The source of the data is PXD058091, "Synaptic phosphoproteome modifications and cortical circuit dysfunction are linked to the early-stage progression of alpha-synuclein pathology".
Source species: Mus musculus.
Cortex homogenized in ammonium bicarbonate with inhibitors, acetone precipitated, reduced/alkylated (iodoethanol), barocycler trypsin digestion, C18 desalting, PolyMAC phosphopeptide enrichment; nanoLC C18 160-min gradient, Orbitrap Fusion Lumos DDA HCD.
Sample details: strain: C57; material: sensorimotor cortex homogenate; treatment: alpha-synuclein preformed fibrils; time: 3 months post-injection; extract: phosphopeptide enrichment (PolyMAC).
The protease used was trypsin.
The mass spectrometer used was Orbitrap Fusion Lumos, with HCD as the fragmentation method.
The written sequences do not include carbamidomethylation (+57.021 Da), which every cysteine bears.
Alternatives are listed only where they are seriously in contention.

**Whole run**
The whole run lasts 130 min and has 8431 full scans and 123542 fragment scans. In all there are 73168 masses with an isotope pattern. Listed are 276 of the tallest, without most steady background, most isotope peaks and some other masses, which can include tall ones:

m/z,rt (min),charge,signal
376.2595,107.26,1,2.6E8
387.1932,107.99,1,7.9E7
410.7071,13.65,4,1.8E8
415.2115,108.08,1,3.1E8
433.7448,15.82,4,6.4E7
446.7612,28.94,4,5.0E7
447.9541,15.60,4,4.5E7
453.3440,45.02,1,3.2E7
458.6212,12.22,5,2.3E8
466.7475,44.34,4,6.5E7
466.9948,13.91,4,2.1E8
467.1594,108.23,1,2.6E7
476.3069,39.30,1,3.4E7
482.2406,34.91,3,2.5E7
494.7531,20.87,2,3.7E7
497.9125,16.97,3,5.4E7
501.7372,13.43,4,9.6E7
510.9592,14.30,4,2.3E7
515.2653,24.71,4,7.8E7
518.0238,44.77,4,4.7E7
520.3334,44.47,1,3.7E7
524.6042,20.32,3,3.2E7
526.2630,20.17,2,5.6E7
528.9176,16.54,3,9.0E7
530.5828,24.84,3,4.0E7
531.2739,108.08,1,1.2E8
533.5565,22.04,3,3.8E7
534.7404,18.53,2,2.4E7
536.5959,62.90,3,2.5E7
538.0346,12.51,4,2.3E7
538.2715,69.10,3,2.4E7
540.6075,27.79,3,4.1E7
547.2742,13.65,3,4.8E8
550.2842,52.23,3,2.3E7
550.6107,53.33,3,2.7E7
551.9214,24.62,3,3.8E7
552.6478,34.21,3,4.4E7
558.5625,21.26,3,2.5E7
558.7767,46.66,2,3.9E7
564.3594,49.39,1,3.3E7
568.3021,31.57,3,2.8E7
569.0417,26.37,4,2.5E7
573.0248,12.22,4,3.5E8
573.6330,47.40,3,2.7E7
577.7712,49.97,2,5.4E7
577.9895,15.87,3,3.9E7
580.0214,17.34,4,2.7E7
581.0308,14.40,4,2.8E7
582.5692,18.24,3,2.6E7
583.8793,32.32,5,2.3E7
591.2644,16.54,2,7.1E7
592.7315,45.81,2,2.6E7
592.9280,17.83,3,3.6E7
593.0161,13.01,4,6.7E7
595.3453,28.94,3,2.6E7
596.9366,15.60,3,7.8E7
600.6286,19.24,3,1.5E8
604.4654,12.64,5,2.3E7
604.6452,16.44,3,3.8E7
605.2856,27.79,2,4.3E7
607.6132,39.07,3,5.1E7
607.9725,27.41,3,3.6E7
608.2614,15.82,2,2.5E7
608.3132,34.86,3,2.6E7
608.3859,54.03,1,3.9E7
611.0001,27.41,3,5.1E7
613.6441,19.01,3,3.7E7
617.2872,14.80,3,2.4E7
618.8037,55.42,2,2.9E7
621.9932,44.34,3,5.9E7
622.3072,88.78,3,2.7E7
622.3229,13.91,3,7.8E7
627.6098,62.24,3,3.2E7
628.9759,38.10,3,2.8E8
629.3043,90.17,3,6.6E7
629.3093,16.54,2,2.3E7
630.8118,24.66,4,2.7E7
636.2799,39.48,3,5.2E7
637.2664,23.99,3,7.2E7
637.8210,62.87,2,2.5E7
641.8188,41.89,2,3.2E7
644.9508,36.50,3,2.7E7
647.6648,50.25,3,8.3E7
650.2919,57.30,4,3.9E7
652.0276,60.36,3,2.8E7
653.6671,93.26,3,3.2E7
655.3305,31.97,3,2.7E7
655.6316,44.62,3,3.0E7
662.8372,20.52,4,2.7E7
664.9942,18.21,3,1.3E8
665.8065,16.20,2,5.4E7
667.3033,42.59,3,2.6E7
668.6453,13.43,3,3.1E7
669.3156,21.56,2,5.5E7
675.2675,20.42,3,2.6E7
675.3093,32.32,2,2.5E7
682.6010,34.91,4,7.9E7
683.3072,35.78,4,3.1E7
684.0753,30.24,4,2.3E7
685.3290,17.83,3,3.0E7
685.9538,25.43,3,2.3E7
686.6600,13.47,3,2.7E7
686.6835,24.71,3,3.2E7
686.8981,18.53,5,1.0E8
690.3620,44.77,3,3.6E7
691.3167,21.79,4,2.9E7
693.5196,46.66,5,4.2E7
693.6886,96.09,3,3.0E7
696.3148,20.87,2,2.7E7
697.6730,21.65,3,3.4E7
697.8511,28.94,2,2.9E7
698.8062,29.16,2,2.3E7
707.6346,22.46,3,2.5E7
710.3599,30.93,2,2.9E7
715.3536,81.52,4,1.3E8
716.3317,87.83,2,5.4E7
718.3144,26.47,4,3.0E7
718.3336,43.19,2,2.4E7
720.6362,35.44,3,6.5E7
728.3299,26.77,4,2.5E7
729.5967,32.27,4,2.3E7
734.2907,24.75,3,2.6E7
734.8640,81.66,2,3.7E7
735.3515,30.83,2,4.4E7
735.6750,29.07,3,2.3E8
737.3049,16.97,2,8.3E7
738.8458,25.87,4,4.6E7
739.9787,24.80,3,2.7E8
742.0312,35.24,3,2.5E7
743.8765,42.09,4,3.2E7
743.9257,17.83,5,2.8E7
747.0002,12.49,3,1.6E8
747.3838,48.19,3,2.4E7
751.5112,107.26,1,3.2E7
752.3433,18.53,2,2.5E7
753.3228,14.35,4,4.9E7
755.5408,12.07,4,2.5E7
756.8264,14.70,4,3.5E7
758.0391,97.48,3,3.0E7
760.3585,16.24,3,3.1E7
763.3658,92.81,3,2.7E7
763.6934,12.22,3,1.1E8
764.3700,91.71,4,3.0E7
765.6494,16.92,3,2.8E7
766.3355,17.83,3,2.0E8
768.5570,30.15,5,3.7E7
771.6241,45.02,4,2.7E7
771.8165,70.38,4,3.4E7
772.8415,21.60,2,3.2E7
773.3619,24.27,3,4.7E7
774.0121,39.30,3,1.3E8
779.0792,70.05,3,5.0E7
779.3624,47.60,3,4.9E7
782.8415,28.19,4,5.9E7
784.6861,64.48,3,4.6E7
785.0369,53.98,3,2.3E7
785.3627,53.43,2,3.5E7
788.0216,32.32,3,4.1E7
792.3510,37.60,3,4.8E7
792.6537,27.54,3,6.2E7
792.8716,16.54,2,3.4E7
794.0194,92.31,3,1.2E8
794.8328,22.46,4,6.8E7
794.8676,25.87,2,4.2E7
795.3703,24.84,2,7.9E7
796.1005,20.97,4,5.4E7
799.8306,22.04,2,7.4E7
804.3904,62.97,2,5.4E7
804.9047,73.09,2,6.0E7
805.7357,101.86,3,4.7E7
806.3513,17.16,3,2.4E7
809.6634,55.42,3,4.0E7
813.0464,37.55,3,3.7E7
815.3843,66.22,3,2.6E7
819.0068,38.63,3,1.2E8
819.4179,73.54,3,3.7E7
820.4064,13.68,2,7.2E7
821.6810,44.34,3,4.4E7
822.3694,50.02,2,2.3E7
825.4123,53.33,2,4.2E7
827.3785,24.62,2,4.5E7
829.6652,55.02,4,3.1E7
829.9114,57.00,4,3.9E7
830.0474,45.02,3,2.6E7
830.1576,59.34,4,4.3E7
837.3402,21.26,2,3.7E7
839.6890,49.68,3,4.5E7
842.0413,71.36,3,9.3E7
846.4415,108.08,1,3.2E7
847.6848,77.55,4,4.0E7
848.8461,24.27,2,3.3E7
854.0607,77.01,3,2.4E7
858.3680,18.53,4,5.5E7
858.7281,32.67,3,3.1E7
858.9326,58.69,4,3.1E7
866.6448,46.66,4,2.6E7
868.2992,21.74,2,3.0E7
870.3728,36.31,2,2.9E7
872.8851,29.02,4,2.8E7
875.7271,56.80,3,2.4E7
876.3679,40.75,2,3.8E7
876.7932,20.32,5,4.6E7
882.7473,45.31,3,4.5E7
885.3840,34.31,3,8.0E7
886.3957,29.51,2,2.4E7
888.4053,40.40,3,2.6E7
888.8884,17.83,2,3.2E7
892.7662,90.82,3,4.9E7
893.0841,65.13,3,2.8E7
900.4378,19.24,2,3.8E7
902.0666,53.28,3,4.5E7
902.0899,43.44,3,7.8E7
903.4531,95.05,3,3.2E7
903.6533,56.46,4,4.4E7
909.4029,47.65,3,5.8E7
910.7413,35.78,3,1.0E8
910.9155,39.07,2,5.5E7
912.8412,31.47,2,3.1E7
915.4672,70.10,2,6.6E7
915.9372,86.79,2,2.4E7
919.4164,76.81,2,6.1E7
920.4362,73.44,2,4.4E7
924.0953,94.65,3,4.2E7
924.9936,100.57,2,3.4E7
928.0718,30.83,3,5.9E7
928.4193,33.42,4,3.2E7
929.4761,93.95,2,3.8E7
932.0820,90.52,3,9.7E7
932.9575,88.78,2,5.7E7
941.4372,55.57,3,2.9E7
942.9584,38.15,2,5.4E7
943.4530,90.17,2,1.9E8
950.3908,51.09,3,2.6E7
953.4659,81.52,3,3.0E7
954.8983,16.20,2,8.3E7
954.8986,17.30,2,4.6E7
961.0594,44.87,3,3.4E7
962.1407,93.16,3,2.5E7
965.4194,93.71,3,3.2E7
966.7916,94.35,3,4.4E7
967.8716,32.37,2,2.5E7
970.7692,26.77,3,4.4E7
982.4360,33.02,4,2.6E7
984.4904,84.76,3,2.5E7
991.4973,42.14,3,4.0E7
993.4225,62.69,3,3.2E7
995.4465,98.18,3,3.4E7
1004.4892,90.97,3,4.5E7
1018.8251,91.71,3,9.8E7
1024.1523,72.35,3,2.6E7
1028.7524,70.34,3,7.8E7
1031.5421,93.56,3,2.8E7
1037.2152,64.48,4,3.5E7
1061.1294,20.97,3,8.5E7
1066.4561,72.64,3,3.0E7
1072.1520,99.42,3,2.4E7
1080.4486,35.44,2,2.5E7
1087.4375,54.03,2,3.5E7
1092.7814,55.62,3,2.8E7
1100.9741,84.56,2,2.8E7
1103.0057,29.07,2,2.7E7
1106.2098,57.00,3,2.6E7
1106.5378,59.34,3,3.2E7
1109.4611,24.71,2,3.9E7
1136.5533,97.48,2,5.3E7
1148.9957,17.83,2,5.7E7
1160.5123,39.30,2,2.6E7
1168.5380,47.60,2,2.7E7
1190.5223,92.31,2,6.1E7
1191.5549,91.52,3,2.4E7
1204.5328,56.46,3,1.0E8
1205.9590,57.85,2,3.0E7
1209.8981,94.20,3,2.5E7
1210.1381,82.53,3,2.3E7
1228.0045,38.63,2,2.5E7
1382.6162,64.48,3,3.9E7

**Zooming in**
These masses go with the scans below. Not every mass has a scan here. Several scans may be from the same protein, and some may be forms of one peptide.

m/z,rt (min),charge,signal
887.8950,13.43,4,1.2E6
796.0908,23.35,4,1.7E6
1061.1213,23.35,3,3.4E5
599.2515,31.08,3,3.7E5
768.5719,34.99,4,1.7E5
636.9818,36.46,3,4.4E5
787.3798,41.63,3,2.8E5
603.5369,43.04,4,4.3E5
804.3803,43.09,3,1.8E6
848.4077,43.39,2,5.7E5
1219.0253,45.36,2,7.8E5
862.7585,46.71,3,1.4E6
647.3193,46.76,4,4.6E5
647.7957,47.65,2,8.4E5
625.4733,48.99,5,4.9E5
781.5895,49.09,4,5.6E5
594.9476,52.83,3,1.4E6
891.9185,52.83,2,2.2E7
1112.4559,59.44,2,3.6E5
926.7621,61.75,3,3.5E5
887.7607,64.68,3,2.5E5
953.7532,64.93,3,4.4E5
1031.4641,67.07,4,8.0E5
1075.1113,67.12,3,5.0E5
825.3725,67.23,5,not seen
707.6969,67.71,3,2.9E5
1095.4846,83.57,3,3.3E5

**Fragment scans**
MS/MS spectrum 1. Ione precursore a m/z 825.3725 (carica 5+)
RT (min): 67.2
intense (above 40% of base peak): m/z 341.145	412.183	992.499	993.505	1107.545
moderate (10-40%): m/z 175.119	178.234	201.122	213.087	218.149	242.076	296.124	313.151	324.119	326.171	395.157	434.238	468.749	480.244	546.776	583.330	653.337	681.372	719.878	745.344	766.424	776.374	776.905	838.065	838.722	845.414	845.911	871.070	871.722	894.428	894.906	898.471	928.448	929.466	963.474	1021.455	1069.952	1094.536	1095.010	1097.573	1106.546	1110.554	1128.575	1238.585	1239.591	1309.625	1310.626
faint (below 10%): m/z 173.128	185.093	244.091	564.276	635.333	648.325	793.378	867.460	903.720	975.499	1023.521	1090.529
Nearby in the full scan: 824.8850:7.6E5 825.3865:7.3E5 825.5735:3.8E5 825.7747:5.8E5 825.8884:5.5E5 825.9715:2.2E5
Interpreted peaks: 175.12 [y1 +R], 583.33 [y5], 845.41 [y14++], 653.34 [b6], 766.42 [b7 +L], 867.46 [b8 +T], 434.24 [b8++], 1128.58 [b11 +SSS], 928.45 [y16-H3PO4++], 635.33 [b6-H2O], 468.75 [b9-H2O++], 1023.52 [b10-H2O], 1110.55 [b11-H2O], 845.91 [y14++ M+1]
Proposed peptide: RPPSQSLTSSSLSSPDIFDS(ph)PS(ph)PEEDKEEHISLAHR
Certainty: 0.20
Could also be: RPPSQSLTSSSLSS(ph)PDIFDSPS(ph)PEEDKEEHISLAHR (confidence 0.15); RPPSQSLTS(ph)SSLSSPDIFDSPS(ph)PEEDKEEHISLAHR (confidence 0.05)
The fragments leave the site open.

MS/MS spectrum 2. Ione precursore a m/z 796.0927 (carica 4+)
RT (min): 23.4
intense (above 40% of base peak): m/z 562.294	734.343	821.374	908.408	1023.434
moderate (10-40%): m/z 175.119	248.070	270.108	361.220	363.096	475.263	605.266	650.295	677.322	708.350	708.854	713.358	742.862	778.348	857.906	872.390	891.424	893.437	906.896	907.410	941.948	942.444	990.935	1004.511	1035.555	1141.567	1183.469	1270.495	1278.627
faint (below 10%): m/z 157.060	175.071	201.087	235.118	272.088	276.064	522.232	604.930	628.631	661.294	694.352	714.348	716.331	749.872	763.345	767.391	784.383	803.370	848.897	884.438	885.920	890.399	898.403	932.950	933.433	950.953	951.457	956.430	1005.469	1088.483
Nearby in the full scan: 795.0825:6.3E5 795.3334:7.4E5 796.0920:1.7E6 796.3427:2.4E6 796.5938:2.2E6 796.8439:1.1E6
Interpreted peaks: 175.12 [y1 +R], 361.22 [y3 +SV], 475.26 [y4 +N], 562.29 [y5 +S], 677.32 [y6 +D], 734.34 [y7 +G], 821.37 [y8 +S], 908.41 [y9 +S], 1023.43 [y10 +D], 1183.47 [y11 +C], 1270.50 [y12 +S], 201.09 [b2 +(ac)-AS], 522.23 [b5 +SPH], 650.30 [b6 +Q], 778.35 [b7 +Q], 891.42 [b8 +L], 1004.51 [b9 +L], 1141.57 [b10 +H], 1278.63 [b11 +H], 708.35 [b12++ +H], 906.90 [b15++ +S(ph)TE], 604.93 [b15+++], 956.43 [b16++ +V], 716.33 [y7-H2O], 803.37 [y8-H2O], 890.40 [y9-H2O], 270.11 [b3-H2O], 742.86 [b13-H3PO4++], 857.91 [b15-H3PO4++], 950.95 [b17-H3PO4++], 990.94 [b17-H2O++], 1088.48 [b19-H3PO4++], 157.06 [int SS-H2O], 175.07 [int SS], 235.12 [int PH], 248.07 [int SC], 276.06 [int CD], 363.10 [int SCD], 605.27 [b15+++ M+1], 708.85 [b12++ M+1], 951.46 [b17-H3PO4++ M+1]
Proposed peptide: (ac)-ASSPHQQLLHHHS(ph)TEVSCDSSGDSNSVR
Certainty: 0.95
Could also be: nothing close

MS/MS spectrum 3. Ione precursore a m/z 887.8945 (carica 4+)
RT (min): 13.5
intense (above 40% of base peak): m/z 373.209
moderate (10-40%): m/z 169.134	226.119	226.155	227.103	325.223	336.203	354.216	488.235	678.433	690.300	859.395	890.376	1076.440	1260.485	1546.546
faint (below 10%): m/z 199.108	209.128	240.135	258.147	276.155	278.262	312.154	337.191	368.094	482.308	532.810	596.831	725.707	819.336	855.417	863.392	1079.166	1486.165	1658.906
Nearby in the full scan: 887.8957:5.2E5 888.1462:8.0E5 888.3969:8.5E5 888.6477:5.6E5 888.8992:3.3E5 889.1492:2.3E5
Interpreted peaks: 276.16 [y2 +EK], 373.21 [y3 +P], 488.24 [y4 +D], 690.30 [y6 +SD], 819.34 [y7 +E], 890.38 [y8 +A], 1076.44 [y10 +GE], 226.16 [b2 +KP], 354.22 [b3 +Q], 482.31 [b4 +K], 678.43 [b6 +PV], 532.81 [b9++ +KEE], 596.83 [b10++ +Q], 258.15 [y2-H2O], 1260.49 [y12-H3PO4], 209.13 [b2-NH3], 336.20 [b3-H2O], 337.19 [b3-NH3], 863.39 [parent-H3PO4++++], 199.11 [int PE-CO], 226.12 [int PQ], 227.10 [int PE], 312.15 [int PVD], 325.22 [int KPV]
Proposed peptide: KPQKPVKEEQSGPVDEKGNDS(ph)DGEAESDDPEK
Certainty: 0.70
Could also be: KPQKPVKEEQS(ph)GPVDEKGNDSDGEAESDDPEK (confidence 0.15)
The fragments leave the site open.

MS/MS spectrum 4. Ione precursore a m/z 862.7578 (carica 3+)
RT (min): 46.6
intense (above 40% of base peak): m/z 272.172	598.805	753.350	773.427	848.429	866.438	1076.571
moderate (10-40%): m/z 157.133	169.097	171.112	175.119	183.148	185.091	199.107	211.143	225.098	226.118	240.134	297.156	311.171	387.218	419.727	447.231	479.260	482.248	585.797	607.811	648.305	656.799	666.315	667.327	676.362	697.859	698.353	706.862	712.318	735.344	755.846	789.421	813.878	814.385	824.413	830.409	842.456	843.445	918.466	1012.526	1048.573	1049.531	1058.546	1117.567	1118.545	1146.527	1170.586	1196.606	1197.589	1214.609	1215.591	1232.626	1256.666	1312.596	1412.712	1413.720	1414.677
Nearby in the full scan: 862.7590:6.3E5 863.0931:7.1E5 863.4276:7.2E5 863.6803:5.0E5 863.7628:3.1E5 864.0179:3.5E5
Interpreted peaks: 175.12 [y1 +R], 447.23 [y4 +GNT], 773.43 [y7 +PTK], 387.22 [y7++], 1312.60 [y12], 656.80 [y12++], 755.85 [y14++ +PT], 666.32 [b6], 753.35 [b7 +S], 866.44 [b8 +L], 482.25 [b9++ +P], 1076.57 [b10 +L], 842.46 [y8-H3PO4], 1117.57 [y11-H3PO4], 1214.61 [y12-H3PO4], 607.81 [y12-H3PO4++], 1412.71 [y14-H3PO4], 706.86 [y14-H3PO4++], 648.31 [b6-H2O], 735.34 [b7-H2O], 848.43 [b8-H2O], 1256.67 [b12-H2O], 157.13 [a2], 1048.57 [a10], 171.11 [int PT-CO], 183.15 [int LP-CO], 185.09 [int PS], 199.11 [int PT], 211.14 [int LP], 225.10 [int SH], 1413.72 [y14-H3PO4 M+1]
Proposed peptide: ALEQSHSLPLPTPSSTS(ph)PTKGNTR
Certainty: 0.90
Could also be: ALEQSHSLPLPTPSS(ph)TSPTKGNTR (confidence 0.05)
The fragments leave the site open.

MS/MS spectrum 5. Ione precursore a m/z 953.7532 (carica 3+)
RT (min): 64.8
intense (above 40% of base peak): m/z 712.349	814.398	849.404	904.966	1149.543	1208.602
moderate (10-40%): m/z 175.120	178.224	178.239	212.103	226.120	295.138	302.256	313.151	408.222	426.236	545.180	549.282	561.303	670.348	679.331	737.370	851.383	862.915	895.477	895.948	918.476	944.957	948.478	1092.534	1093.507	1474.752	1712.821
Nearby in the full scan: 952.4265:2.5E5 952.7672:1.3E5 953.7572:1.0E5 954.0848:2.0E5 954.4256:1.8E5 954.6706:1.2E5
Interpreted peaks: 175.12 [y1 +R], 549.28 [y5], 712.35 [y6 +Y], 849.40 [y7 +H], 948.48 [y8 +V], 1092.53 [y10 +GS], 1149.54 [y11 +G], 737.37 [y15++], 814.40 [y17++ +PG], 426.24 [b4], 408.22 [b4-H2O], 212.10 [int GPG], 295.14 [int PNT-H2O], 313.15 [int PNT]
Proposed peptide: LPNTYPNS(ph)PS(ph)PGPGGLGGSVHYATMAR at M+1
Certainty: 0.80
Could also be: nothing close

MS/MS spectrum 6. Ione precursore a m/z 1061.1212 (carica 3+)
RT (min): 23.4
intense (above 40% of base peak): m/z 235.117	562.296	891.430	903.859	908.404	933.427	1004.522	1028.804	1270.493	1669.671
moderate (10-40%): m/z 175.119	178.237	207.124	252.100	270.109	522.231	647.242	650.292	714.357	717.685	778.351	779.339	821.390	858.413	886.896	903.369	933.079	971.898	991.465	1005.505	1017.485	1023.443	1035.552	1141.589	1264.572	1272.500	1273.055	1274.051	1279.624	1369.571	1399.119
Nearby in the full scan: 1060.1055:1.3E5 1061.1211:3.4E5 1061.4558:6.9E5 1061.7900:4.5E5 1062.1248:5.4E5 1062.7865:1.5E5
Same neutral mass as scan 2, at another charge and at about the same time. The peaks in common include that scan's b9, b10, y1, y5, y8, y9, y10 and y12.
Interpreted peaks: 175.12 [y1 +R], 562.30 [y5], 821.39 [y8 +SGD], 908.40 [y9 +S], 1023.44 [y10 +D], 1270.49 [y12 +SC], 1369.57 [y13 +V], 1399.12 [y24++], 522.23 [b5], 650.29 [b6 +Q], 778.35 [b7 +Q], 891.43 [b8 +L], 1004.52 [b9 +L], 1141.59 [b10 +H], 903.37 [y17-H3PO4++], 971.90 [y18-H3PO4++], 270.11 [b3-H2O]
Proposed peptide: (ac)-ASSPHQQLLHHHS(ph)TEVSCDSSGDSNSVR
Certainty: 0.65
Could also be: (ac)-ASSPHQQLLHHHST(ph)EVSCDSSGDSNSVR (confidence 0.30)
The fragments leave the site open.

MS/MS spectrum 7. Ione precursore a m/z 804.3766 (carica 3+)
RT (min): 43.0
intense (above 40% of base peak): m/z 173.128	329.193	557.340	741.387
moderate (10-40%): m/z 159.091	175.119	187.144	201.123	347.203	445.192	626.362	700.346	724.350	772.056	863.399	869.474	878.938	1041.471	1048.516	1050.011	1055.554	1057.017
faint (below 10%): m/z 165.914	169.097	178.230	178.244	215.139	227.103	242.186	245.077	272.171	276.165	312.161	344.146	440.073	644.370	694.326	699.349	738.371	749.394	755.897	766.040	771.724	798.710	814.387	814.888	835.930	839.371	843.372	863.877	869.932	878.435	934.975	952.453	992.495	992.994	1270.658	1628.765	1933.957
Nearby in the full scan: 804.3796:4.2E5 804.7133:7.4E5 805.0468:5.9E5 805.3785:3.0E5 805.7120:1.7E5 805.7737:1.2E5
Interpreted peaks: 175.12 [y1 +R], 276.17 [y2 +T], 347.20 [y3 +A], 557.34 [y5 +PL], 839.37 [y7 +DS(ph)], 1041.47 [y17++], 201.12 [b2 +TV], 445.19 [b4 +ED], 329.19 [y3-H2O], 626.36 [y6-H3PO4], 741.39 [y7-H3PO4], 869.47 [y8-H3PO4], 1055.55 [y9-H3PO4], 1270.66 [y11-H3PO4], 700.35 [y12-H3PO4++], 814.39 [y14-H3PO4++], 878.44 [y15-H3PO4++], 934.98 [y16-H3PO4++], 992.50 [y17-H3PO4++], 1057.02 [y18-H3PO4++], 173.13 [a2], 771.72 [parent-H3PO4+++], 798.71 [parent-NH3+++], 242.19 [int LK], 245.08 [int ED], 344.15 [int VED], 159.09 [imm(W)], 772.06 [parent-H3PO4+++ M+1], 814.89 [y14-H3PO4++ M+1], 878.94 [y15-H3PO4++ M+1], 992.99 [y17-H3PO4++ M+1]
Proposed peptide: TVEDLKNNESQWKDS(ph)PLATR
Certainty: 0.99
Could also be: nothing close

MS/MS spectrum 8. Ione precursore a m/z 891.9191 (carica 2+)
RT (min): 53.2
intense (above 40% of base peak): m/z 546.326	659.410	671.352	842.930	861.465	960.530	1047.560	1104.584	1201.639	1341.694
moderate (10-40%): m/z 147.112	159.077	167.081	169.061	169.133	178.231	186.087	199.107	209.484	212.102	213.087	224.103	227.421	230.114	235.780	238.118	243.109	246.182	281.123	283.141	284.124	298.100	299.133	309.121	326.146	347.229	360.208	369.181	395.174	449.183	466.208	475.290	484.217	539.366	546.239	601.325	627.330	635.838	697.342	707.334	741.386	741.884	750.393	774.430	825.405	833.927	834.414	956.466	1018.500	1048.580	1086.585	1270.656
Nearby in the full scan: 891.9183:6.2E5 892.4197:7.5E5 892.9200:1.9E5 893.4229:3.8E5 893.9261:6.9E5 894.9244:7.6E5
Interpreted peaks: 147.11 [y1 +K], 246.18 [y2 +V], 347.23 [y3 +T], 475.29 [y4 +Q], 546.33 [y5 +A], 659.41 [y6 +L], 774.43 [y7 +D], 861.47 [y8 +S], 960.53 [y9 +V], 1047.56 [y10 +S], 1104.58 [y11 +G], 1201.64 [y12 +P], 601.33 [y12++], 186.09 [b2 +GQ], 243.11 [b3 +G], 1086.59 [y11-H2O], 1270.66 [y13-H3PO4], 635.84 [y13-H3PO4++], 1341.69 [y14-H3PO4], 671.35 [y14-H3PO4++], 750.39 [y16-H3PO4++], 169.06 [b2-NH3], 326.15 [b4-H2O], 484.22 [b6-H3PO4], 842.93 [parent-H3PO4++], 159.08 [int GT], 212.10 [int QT-H2O], 230.11 [int QT]
Proposed peptide: GQGTAS(ph)PGSVSDLAQTVK
Certainty: 0.99
Could also be: nothing close

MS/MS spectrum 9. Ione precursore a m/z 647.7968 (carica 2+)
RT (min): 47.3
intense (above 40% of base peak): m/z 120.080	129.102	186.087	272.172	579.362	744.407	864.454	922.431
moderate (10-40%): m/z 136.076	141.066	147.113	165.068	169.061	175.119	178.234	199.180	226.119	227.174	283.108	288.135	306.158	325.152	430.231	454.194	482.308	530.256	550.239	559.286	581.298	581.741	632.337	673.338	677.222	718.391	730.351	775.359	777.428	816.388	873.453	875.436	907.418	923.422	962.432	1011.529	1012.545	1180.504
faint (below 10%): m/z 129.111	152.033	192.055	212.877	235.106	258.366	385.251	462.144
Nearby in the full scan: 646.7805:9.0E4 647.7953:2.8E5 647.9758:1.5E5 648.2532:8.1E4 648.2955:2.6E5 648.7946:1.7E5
Interpreted peaks: 175.12 [y1 +R], 272.17 [y2 +P], 385.25 [y3 +L], 482.31 [y4 +P], 579.36 [y5 +P], 962.43 [y8 +SES(ph)], 186.09 [b2 +AN], 777.43 [y7-H3PO4], 864.45 [y8-H3PO4], 1011.53 [y9-H3PO4], 169.06 [b2-NH3], 120.08 [imm(F)]
Proposed peptide: ANFSES(ph)PPLPR
Certainty: 0.95
Could also be: nothing close

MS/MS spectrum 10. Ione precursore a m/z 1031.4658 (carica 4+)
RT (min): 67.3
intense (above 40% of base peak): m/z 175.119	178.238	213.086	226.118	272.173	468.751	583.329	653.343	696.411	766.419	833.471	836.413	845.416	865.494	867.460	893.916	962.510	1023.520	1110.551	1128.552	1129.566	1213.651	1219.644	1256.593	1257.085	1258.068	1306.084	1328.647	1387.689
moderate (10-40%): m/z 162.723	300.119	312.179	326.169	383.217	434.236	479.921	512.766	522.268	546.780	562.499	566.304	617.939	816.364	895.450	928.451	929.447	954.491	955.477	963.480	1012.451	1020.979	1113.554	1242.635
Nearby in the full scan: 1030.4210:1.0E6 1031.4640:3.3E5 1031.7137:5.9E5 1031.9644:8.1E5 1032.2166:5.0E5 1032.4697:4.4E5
Interpreted peaks: 175.12 [y1 +R], 312.18 [y2 +H], 383.22 [y3 +A], 583.33 [y5 +SL], 696.41 [y6 +I], 833.47 [y7 +H], 962.51 [y8 +E], 1219.64 [y10 +KE], 845.42 [y14++], 566.30 [b5], 653.34 [b6 +S], 766.42 [b7 +L], 867.46 [b8 +T], 434.24 [b8++], 954.49 [b9 +S], 1128.55 [b11 +SS], 836.41 [y14-H2O++], 928.45 [y16-H3PO4++], 468.75 [b9-H2O++], 1023.52 [b10-H2O], 512.77 [b10-NH3++], 1110.55 [b11-H2O], 213.09 [int PD], 300.12 [int SPD], 326.17 [int PDI]
Proposed peptide: RPPSQSLTSSSLSSPDIFDS(ph)PS(ph)PEEDKEEHISLAHR
Certainty: 0.35
Could also be: RPPSQSLTSSSLSS(ph)PDIFDSPS(ph)PEEDKEEHISLAHR (confidence 0.35); RPPSQSLTSSSLS(ph)SPDIFDSPS(ph)PEEDKEEHISLAHR (confidence 0.10)
The fragments leave the site open.

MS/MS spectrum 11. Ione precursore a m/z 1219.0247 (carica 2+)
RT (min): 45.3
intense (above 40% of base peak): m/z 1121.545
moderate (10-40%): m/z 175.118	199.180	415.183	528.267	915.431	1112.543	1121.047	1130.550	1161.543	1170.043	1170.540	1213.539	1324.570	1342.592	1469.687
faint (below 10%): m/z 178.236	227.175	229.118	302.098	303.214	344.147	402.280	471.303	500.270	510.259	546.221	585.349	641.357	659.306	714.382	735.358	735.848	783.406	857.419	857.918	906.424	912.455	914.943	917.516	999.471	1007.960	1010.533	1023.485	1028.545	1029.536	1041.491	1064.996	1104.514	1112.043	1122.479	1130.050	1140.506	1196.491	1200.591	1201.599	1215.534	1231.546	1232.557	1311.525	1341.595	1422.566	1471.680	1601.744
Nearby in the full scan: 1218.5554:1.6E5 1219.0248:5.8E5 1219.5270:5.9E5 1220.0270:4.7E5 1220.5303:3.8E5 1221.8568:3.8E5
Interpreted peaks: 175.12 [y1 +R], 303.21 [y2 +K], 402.28 [y3 +V], 227.18 [b2 +II], 528.27 [b5 +ADD], 641.36 [b6 +L], 1028.55 [b9 +MKQ], 1200.59 [b11 +GD], 471.30 [y4-H3PO4], 585.35 [y5-H3PO4], 714.38 [y6-H3PO4], 1311.53 [y11-H3PO4], 510.26 [b5-H2O], 1010.53 [b9-H2O], 199.18 [a2], 500.27 [a5], 1170.04 [parent-H3PO4++], 302.10 [int ADD], 344.15 [int DDL], 415.18 [int IADD], 1170.54 [parent-H3PO4++ M+1], 1201.60 [b11 M+1]
Proposed peptide: IIADDLMKQGDEES(ph)ENS(ph)VKR
Certainty: 0.99
Could also be: nothing close

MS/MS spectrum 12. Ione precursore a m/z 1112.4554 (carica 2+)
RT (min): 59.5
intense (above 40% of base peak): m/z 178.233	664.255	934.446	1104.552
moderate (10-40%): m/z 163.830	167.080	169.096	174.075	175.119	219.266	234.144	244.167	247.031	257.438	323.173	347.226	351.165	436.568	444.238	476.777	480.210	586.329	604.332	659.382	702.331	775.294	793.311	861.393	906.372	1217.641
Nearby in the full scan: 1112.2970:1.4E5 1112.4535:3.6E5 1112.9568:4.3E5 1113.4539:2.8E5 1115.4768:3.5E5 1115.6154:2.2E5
Interpreted peaks: 234.14 [y2 +SK], 347.23 [y3 +L], 604.33 [y5 +EQ], 934.45 [y8 +SQD], 1104.55 [y10 +GI], 1217.64 [y11 +L], 702.33 [y6-NH3]
Proposed peptide: ELS(ph)GES(ph)DELGISQDEQLSK
Certainty: 0.90
Could also be: nothing close

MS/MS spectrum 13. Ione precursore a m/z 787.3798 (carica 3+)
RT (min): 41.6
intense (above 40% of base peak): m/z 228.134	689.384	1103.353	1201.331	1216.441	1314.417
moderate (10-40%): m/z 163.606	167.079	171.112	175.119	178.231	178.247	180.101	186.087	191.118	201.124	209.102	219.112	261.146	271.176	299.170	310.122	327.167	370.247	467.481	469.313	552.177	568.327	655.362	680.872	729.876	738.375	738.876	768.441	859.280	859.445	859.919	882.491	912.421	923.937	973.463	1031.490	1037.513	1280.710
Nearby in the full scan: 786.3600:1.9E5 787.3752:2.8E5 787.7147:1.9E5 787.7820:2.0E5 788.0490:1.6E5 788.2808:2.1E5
Interpreted peaks: 568.33 [y5], 655.36 [y6 +S], 768.44 [y7 +L], 882.49 [y8 +N], 1280.71 [y12], 689.38 [y13++ +P], 859.92 [y16++ +SSS(ph)], 1031.49 [y19++ +VED], 171.11 [b2 +LG], 228.13 [b3 +G], 299.17 [b4 +A], 680.87 [y13-NH3++], 271.18 [a4], 186.09 [int GGA]
Proposed peptide: LGGAVEDSSS(ph)PPSTLNLSGAHRK
Certainty: 0.60
Could also be: LGGAVEDS(ph)SSPPSTLNLSGAHRK (confidence 0.15); LGGAVEDSS(ph)SPPSTLNLSGAHRK (confidence 0.15)
The fragments leave the site open.

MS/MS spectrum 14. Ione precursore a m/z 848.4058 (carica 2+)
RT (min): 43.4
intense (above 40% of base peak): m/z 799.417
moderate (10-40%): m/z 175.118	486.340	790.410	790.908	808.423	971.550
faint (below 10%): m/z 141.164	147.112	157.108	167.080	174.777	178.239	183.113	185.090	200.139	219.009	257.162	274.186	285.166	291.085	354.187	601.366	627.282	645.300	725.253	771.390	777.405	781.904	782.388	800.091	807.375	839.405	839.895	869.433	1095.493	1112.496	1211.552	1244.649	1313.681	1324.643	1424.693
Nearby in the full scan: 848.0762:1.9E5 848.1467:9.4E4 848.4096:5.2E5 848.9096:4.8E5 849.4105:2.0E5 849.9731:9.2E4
Interpreted peaks: 175.12 [y1 +R], 274.19 [y2 +V], 486.34 [y4 +VI], 601.37 [y5 +D], 971.55 [y8 +LQE], 1244.65 [y11 +GTD], 285.17 [b2 +RQ], 725.25 [b6], 157.11 [y1-H2O], 257.16 [y2-NH3], 1313.68 [y12-H3PO4], 354.19 [b3-H3PO4], 627.28 [b6-H3PO4], 1112.50 [b10-H3PO4], 1211.55 [b11-H3PO4], 1324.64 [b12-H3PO4], 799.42 [parent-H3PO4++], 839.41 [parent-H2O++], 839.90 [parent-NH3++]
Proposed peptide: RQS(ph)GTDLQEDVIVR
Certainty: 0.98
Could also be: nothing close

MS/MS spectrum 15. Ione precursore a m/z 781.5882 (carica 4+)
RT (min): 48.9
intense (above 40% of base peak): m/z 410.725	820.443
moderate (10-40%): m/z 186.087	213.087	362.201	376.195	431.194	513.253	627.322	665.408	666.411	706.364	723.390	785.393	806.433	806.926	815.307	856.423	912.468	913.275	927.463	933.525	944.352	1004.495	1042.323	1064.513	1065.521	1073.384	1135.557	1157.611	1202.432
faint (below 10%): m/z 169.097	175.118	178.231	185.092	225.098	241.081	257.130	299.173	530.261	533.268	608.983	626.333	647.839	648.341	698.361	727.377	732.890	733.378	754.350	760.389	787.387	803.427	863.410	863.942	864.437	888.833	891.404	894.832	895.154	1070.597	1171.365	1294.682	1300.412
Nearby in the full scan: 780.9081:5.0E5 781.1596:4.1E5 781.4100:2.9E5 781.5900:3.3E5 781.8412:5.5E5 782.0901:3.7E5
Interpreted peaks: 175.12 [y1 +R], 376.20 [y3 +SN], 513.25 [y4 +H], 257.13 [y4++], 626.33 [y5 +L], 723.39 [y6 +P], 362.20 [y6++], 820.44 [y7 +P], 410.73 [y7++], 933.53 [y8 +L], 1070.60 [y9 +H], 1157.61 [y10 +S], 1294.68 [y11 +H], 647.84 [y11++], 732.89 [y13++ +AV], 806.43 [y14++ +F], 863.94 [y15++ +D], 912.47 [y16++ +P], 913.28 [b7], 1042.32 [b8 +E], 1171.37 [b9 +E], 1300.41 [b10 +E], 706.36 [y6-NH3], 803.43 [y7-NH3], 815.31 [b7-H3PO4], 944.35 [b8-H3PO4], 1073.38 [b9-H3PO4], 1202.43 [b10-H3PO4], 185.09 [int PD-CO], 213.09 [int PD], 225.10 [int HS], 431.19 [int PDFA], 530.26 [int PDFAV], 648.34 [y11++ M+1], 864.44 [y15++ M+1]
Proposed peptide: KDES(ph)EEDEEEPDFAVHSHLPPLHSNR
Certainty: 0.99
Could also be: nothing close

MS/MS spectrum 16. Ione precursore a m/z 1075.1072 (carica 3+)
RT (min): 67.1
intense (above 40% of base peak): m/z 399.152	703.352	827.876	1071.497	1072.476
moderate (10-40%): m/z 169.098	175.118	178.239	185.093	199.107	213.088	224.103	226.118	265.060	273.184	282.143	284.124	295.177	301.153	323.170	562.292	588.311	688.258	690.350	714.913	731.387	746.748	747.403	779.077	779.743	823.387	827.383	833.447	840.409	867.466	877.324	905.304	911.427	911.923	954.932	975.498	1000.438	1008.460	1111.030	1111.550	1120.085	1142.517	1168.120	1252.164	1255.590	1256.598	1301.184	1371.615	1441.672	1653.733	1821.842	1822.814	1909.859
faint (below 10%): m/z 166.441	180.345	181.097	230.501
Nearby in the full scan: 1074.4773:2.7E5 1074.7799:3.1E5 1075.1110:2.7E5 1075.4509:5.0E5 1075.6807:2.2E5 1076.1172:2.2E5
Interpreted peaks: 175.12 [y1 +R], 703.35 [y6], 840.41 [y7 +H], 1000.44 [y8 +C], 1071.50 [y9 +A], 1142.52 [y10 +A], 1255.59 [y11 +L], 1441.67 [y13 +AD], 1653.73 [y15 +PD], 827.38 [y15++], 1821.84 [y17 +PA], 911.43 [y17++], 954.93 [y18++ +S], 823.39 [y7-NH3], 688.26 [b7-H3PO4], 905.30 [b9-H3PO4], 284.12 [int GPE], 399.15 [int PDAD], 911.92 [y17++ M+1], 1256.60 [y11 M+1]
Proposed peptide: GYDS(ph)GPEGCPTISPAPDADLAACHPASWSR at M+1
Certainty: 0.75
Could also be: GYDSGPEGCPT(ph)ISPAPDADLAACHPASWSR at M+1 (confidence 0.05)
The fragments leave the site open.

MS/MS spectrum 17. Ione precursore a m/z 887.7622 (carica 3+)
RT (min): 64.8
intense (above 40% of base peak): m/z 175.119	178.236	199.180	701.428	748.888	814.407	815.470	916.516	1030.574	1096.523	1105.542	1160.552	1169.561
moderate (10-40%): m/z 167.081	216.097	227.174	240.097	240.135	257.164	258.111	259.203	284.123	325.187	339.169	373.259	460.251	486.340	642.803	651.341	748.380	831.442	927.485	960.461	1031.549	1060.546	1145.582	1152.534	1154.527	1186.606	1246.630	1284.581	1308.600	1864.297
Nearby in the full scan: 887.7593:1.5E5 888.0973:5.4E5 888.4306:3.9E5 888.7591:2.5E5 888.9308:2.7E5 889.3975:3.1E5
Interpreted peaks: 175.12 [y1 +R], 373.26 [y3 +VV], 486.34 [y4 +L], 701.43 [y6 +SQ], 815.47 [y7 +N], 916.52 [y8 +T], 1030.57 [y9 +N], 1145.58 [y10 +D], 1246.63 [y11 +T], 227.17 [b2 +LL], 1169.56 [b9], 1284.58 [b10 +D], 642.80 [b10++], 257.16 [y2-NH3], 1152.53 [b9-NH3], 1186.61 [b10-H3PO4], 199.18 [a2], 216.10 [int NT]
Proposed peptide: LLQS(ph)QYRSLDMTDNTNSQLVVR
Certainty: 0.75
Could also be: LLQSQYRS(ph)LDMTDNTNSQLVVR (confidence 0.15); LLQSQY(ph)RSLDMTDNTNSQLVVR (confidence 0.10)
The fragments leave the site open.

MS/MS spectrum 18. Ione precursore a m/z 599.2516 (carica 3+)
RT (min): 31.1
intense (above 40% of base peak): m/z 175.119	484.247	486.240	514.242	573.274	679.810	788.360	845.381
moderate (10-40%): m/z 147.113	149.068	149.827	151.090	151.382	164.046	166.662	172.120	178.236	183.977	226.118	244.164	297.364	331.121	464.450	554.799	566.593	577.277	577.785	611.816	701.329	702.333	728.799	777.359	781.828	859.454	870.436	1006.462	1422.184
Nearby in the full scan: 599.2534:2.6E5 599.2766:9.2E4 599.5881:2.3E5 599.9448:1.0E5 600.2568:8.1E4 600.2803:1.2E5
Interpreted peaks: 175.12 [y1 +R], 486.24 [y4 +SHS], 573.27 [y5 +S], 701.33 [y6 +Q], 788.36 [y7 +S], 845.38 [y8 +G], 514.24 [y10-H3PO4++], 728.80 [y13-H3PO4++], 566.59 [parent-H3PO4+++]
Proposed peptide: IKS(ph)FDS(ph)LGSQSSHSR
Certainty: 0.99
Could also be: nothing close

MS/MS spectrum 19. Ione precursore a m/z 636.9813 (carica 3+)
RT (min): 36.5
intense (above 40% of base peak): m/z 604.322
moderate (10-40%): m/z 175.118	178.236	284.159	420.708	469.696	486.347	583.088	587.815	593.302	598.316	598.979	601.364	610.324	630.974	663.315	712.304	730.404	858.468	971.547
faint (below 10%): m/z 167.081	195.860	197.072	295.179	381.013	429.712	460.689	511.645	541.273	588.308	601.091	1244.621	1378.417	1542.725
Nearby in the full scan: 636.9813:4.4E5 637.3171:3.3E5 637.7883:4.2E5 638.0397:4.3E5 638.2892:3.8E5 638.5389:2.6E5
Compared with scan 14, this peptide measures about 213.13 Da heavier. Recurring here: scan 14's y1, y4, y5 and y8.
Interpreted peaks: 175.12 [y1 +R], 486.35 [y4 +VIV], 601.36 [y5 +D], 730.40 [y6 +E], 858.47 [y7 +Q], 971.55 [y8 +L], 469.70 [b8++], 712.30 [b12++], 284.16 [b5-H3PO4++], 420.71 [b8-H3PO4++], 460.69 [b8-H2O++], 541.27 [b10-H3PO4++], 663.32 [b12-H3PO4++], 604.32 [parent-H3PO4+++], 630.97 [parent-H2O+++]
Proposed peptide: GRRQS(ph)GTDLQEDVIVR
Certainty: 0.85
Could also be: GRRQSGT(ph)DLQEDVIVR (confidence 0.05)
The fragments leave the site open.

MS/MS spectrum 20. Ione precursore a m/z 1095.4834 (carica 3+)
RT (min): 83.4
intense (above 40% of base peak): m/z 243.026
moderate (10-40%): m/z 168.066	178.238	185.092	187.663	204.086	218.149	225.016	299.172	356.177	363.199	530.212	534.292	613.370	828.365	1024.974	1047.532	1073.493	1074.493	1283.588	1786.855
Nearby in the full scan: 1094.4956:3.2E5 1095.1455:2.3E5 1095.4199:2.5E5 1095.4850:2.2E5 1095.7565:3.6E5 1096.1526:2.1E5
Interpreted peaks: 218.15 [y2 +AK], 534.29 [y5 +STQ], 185.09 [b2 +SP], 530.21 [b5 +TDE], 828.37 [b8 +IAN]
Proposed peptide: SPTDEIANLVPSVQYSDKAS(ph)LGS(ph)DDSTQAK at M+1
Certainty: 0.10
Could also be: SPTDEIANLVPS(ph)VQYSDKAS(ph)LGSDDSTQAK at M+1 (confidence 0.10); SPTDEIANLVPS(ph)VQYSDKASLGS(ph)DDSTQAK at M+1 (confidence 0.10); SPTDEIANLVPSVQYS(ph)DKAS(ph)LGSDDSTQAK at M+1 (confidence 0.05)
The fragments leave the site open.

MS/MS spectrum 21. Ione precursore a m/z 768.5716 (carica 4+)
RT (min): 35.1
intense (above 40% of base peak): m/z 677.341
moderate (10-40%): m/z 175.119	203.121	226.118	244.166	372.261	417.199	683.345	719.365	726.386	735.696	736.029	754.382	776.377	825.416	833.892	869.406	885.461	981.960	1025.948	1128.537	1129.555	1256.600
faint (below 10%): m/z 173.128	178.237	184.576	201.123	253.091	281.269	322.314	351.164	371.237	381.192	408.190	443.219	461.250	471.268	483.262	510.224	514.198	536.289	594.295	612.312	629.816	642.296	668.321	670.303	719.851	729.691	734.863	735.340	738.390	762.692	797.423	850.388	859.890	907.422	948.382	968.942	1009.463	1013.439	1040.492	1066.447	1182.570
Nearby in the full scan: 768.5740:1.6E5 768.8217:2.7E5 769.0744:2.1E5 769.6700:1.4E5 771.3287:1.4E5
Interpreted peaks: 175.12 [y1 +R], 471.27 [y5], 1256.60 [y11], 677.34 [y12++ +P], 734.86 [y13++ +D], 612.31 [b6], 683.35 [b7 +A], 754.38 [b8 +A], 825.42 [b9 +A], 776.38 [y14-H3PO4++], 833.89 [y15-H3PO4++], 869.41 [y16-H3PO4++], 594.30 [b6-H2O], 1009.46 [b11-H3PO4], 726.39 [a8], 797.42 [a9], 226.12 [int GPA]
Proposed peptide: RGPAETAAADS(ph)EADT(ph)DPEEERIEAGPAR
Certainty: 0.90
Could also be: nothing close

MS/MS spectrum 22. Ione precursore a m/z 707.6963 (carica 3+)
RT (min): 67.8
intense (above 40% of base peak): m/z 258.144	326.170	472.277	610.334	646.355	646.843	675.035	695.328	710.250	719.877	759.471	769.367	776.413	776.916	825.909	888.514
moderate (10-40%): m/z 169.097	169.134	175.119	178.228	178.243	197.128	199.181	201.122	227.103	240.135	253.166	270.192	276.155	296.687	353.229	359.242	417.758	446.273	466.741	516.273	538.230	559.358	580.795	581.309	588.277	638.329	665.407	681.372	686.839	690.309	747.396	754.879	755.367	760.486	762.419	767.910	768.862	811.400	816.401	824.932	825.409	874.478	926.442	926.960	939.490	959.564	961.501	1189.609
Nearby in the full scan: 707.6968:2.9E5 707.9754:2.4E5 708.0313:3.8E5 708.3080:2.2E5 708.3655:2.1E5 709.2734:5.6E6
Interpreted peaks: 276.16 [y2 +EK], 472.28 [y4 +PV], 961.50 [y8], 1189.61 [y10 +VE], 926.44 [y15++], 270.19 [b2 +LR], 466.74 [b7++], 516.27 [b8++ +V], 580.80 [b9++ +E], 695.33 [b11++ +ND], 768.86 [b12++ +F], 825.41 [b13++ +L], 258.14 [y2-H2O], 253.17 [b2-NH3], 175.12 [b3-H2O++], 296.69 [b5-H3PO4++], 353.23 [b6-H3PO4++], 719.88 [b12-H3PO4++], 776.41 [b13-H3PO4++], 816.40 [b13-H2O++], 874.48 [b15-H3PO4++], 675.04 [parent-H3PO4+++], 169.13 [int PV-CO], 197.13 [int PV], 326.17 [int PVE], 769.37 [b12++ M+1], 776.92 [b13-H3PO4++ M+1], 825.91 [b13++ M+1]
Proposed peptide: LRPRS(ph)IEVENDFLPVEK
Certainty: 0.99
Could also be: nothing close

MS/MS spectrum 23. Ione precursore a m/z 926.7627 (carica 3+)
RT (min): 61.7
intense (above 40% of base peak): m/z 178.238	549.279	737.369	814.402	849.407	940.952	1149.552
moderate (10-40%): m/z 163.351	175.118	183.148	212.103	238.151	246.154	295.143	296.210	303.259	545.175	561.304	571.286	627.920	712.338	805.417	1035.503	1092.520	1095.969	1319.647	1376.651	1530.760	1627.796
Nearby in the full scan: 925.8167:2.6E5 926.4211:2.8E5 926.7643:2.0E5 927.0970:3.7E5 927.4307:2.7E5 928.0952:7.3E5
Interpreted peaks: 175.12 [y1 +R], 246.15 [y2 +A], 549.28 [y5 +ATM], 712.34 [y6 +Y], 849.41 [y7 +H], 1035.50 [y9 +SV], 1092.52 [y10 +G], 1149.55 [y11 +G], 1319.65 [y13 +GL], 1376.65 [y14 +G], 737.37 [y15++ +P], 1530.76 [y16 +G], 1627.80 [y17 +P], 814.40 [y17++], 940.95 [y20-H3PO4++], 571.29 [b5-H2O], 183.15 [a2], 212.10 [int PN]
Proposed peptide: LPNTYPNS(ph)PSPGPGGLGGSVHYATMAR
Certainty: 0.60
Could also be: LPNTYPNSPS(ph)PGPGGLGGSVHYATMAR (confidence 0.35)
The fragments leave the site open.

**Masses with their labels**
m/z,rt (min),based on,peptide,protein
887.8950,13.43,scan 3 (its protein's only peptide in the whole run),KPQKPVKEEQSGPVDEKGNDS(ph)DGEAESDDPEK (site uncertain),Vps4b (rests on one peptide)
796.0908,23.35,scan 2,(ac)-ASSPHQQLLHHHS(ph)TEVSCDSSGDSNSVR,Adcy9
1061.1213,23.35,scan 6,(ac)-ASSPHQQLLHHHS(ph)TEVSCDSSGDSNSVR (site uncertain),Adcy9
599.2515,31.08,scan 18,IKS(ph)FDS(ph)LGSQSSHSR,Arhgef7
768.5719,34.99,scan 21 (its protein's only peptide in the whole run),RGPAETAAADS(ph)EADT(ph)DPEEERIEAGPAR,Fbxo31 (rests on one peptide)
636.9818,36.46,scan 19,GRRQS(ph)GTDLQEDVIVR (site uncertain),Myo9a
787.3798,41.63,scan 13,LGGAVEDSSS(ph)PPSTLNLSGAHRK (site uncertain),Atcay
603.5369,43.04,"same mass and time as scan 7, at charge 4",TVEDLKNNESQWKDS(ph)PLATR,Ube4b
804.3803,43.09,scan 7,TVEDLKNNESQWKDS(ph)PLATR,Ube4b
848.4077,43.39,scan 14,RQS(ph)GTDLQEDVIVR,Myo9a
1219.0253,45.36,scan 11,IIADDLMKQGDEES(ph)ENS(ph)VKR,Adcy9
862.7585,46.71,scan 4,ALEQSHSLPLPTPSSTS(ph)PTKGNTR (site uncertain),Mcf2l
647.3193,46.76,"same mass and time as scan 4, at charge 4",ALEQSHSLPLPTPSSTS(ph)PTKGNTR (site uncertain),Mcf2l
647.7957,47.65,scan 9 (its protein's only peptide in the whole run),ANFSES(ph)PPLPR,Prr36 (rests on one peptide)
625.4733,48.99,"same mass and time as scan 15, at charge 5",KDES(ph)EEDEEEPDFAVHSHLPPLHSNR,Fam163b
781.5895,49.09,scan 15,KDES(ph)EEDEEEPDFAVHSHLPPLHSNR,Fam163b
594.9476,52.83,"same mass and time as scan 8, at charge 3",GQGTAS(ph)PGSVSDLAQTVK,Adcy9
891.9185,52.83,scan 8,GQGTAS(ph)PGSVSDLAQTVK,Adcy9
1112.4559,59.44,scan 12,ELS(ph)GES(ph)DELGISQDEQLSK,Sh3kbp1
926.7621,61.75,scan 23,LPNTYPNS(ph)PSPGPGGLGGSVHYATMAR (site uncertain),Dock7
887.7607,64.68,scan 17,LLQS(ph)QYRSLDMTDNTNSQLVVR (site uncertain),Arhgef7
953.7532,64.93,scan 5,LPNTYPNS(ph)PS(ph)PGPGGLGGSVHYATMAR at M+1 (uncertain),"Dock7, if the peptide is right"
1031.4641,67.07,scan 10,RPPSQSLTSSSLSSPDIFDS(ph)PS(ph)PEEDKEEHISLAHR (only a guess),"Sh3kbp1, if the peptide is right"
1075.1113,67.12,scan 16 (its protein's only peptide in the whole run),GYDS(ph)GPEGCPTISPAPDADLAACHPASWSR at M+1 (site uncertain),Prr36 (rests on one peptide)
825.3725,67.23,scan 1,RPPSQSLTSSSLSSPDIFDS(ph)PS(ph)PEEDKEEHISLAHR (only a guess),"Sh3kbp1, if the peptide is right"
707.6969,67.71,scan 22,LRPRS(ph)IEVENDFLPVEK,Sh3kbp1
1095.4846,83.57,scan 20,SPTDEIANLVPSVQYSDKAS(ph)LGS(ph)DDSTQAK at M+1 (only a guess),"Adcy9, if the peptide is right"

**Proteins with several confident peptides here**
- Scans 2, 6, 8 and 11: 3 peptides of Adenylate cyclase type 9 (Adcy9, P51830). These scans cover residues 2-29, 341-360 and 605-622 of its 1353 residues. Scan 20 may belong here too.
- Scans 9 and 16: 2 peptides of Proline rich 36 (Prr36, E9PV26). These scans cover residues 514-524 and 885-914 of its 1098 residues.
- Scans 12 and 22: 2 peptides of SH3 domain-containing kinase-binding protein 1 (Sh3kbp1, Q8R550). These scans cover residues 154-172 and 270-286 of its 709 residues. Scans 1 and 10 may belong here too.
- Scans 14 and 19: 2 peptides of Unconventional myosin-IXa (Myo9a, Q8C170). These scans cover residues 1239-1254 of its 2542 residues.
- Scans 17 and 18: 2 peptides of Rho guanine nucleotide exchange factor 7 (Arhgef7, Q9ES28). These scans cover residues 130-144 and 148-169 of its 862 residues.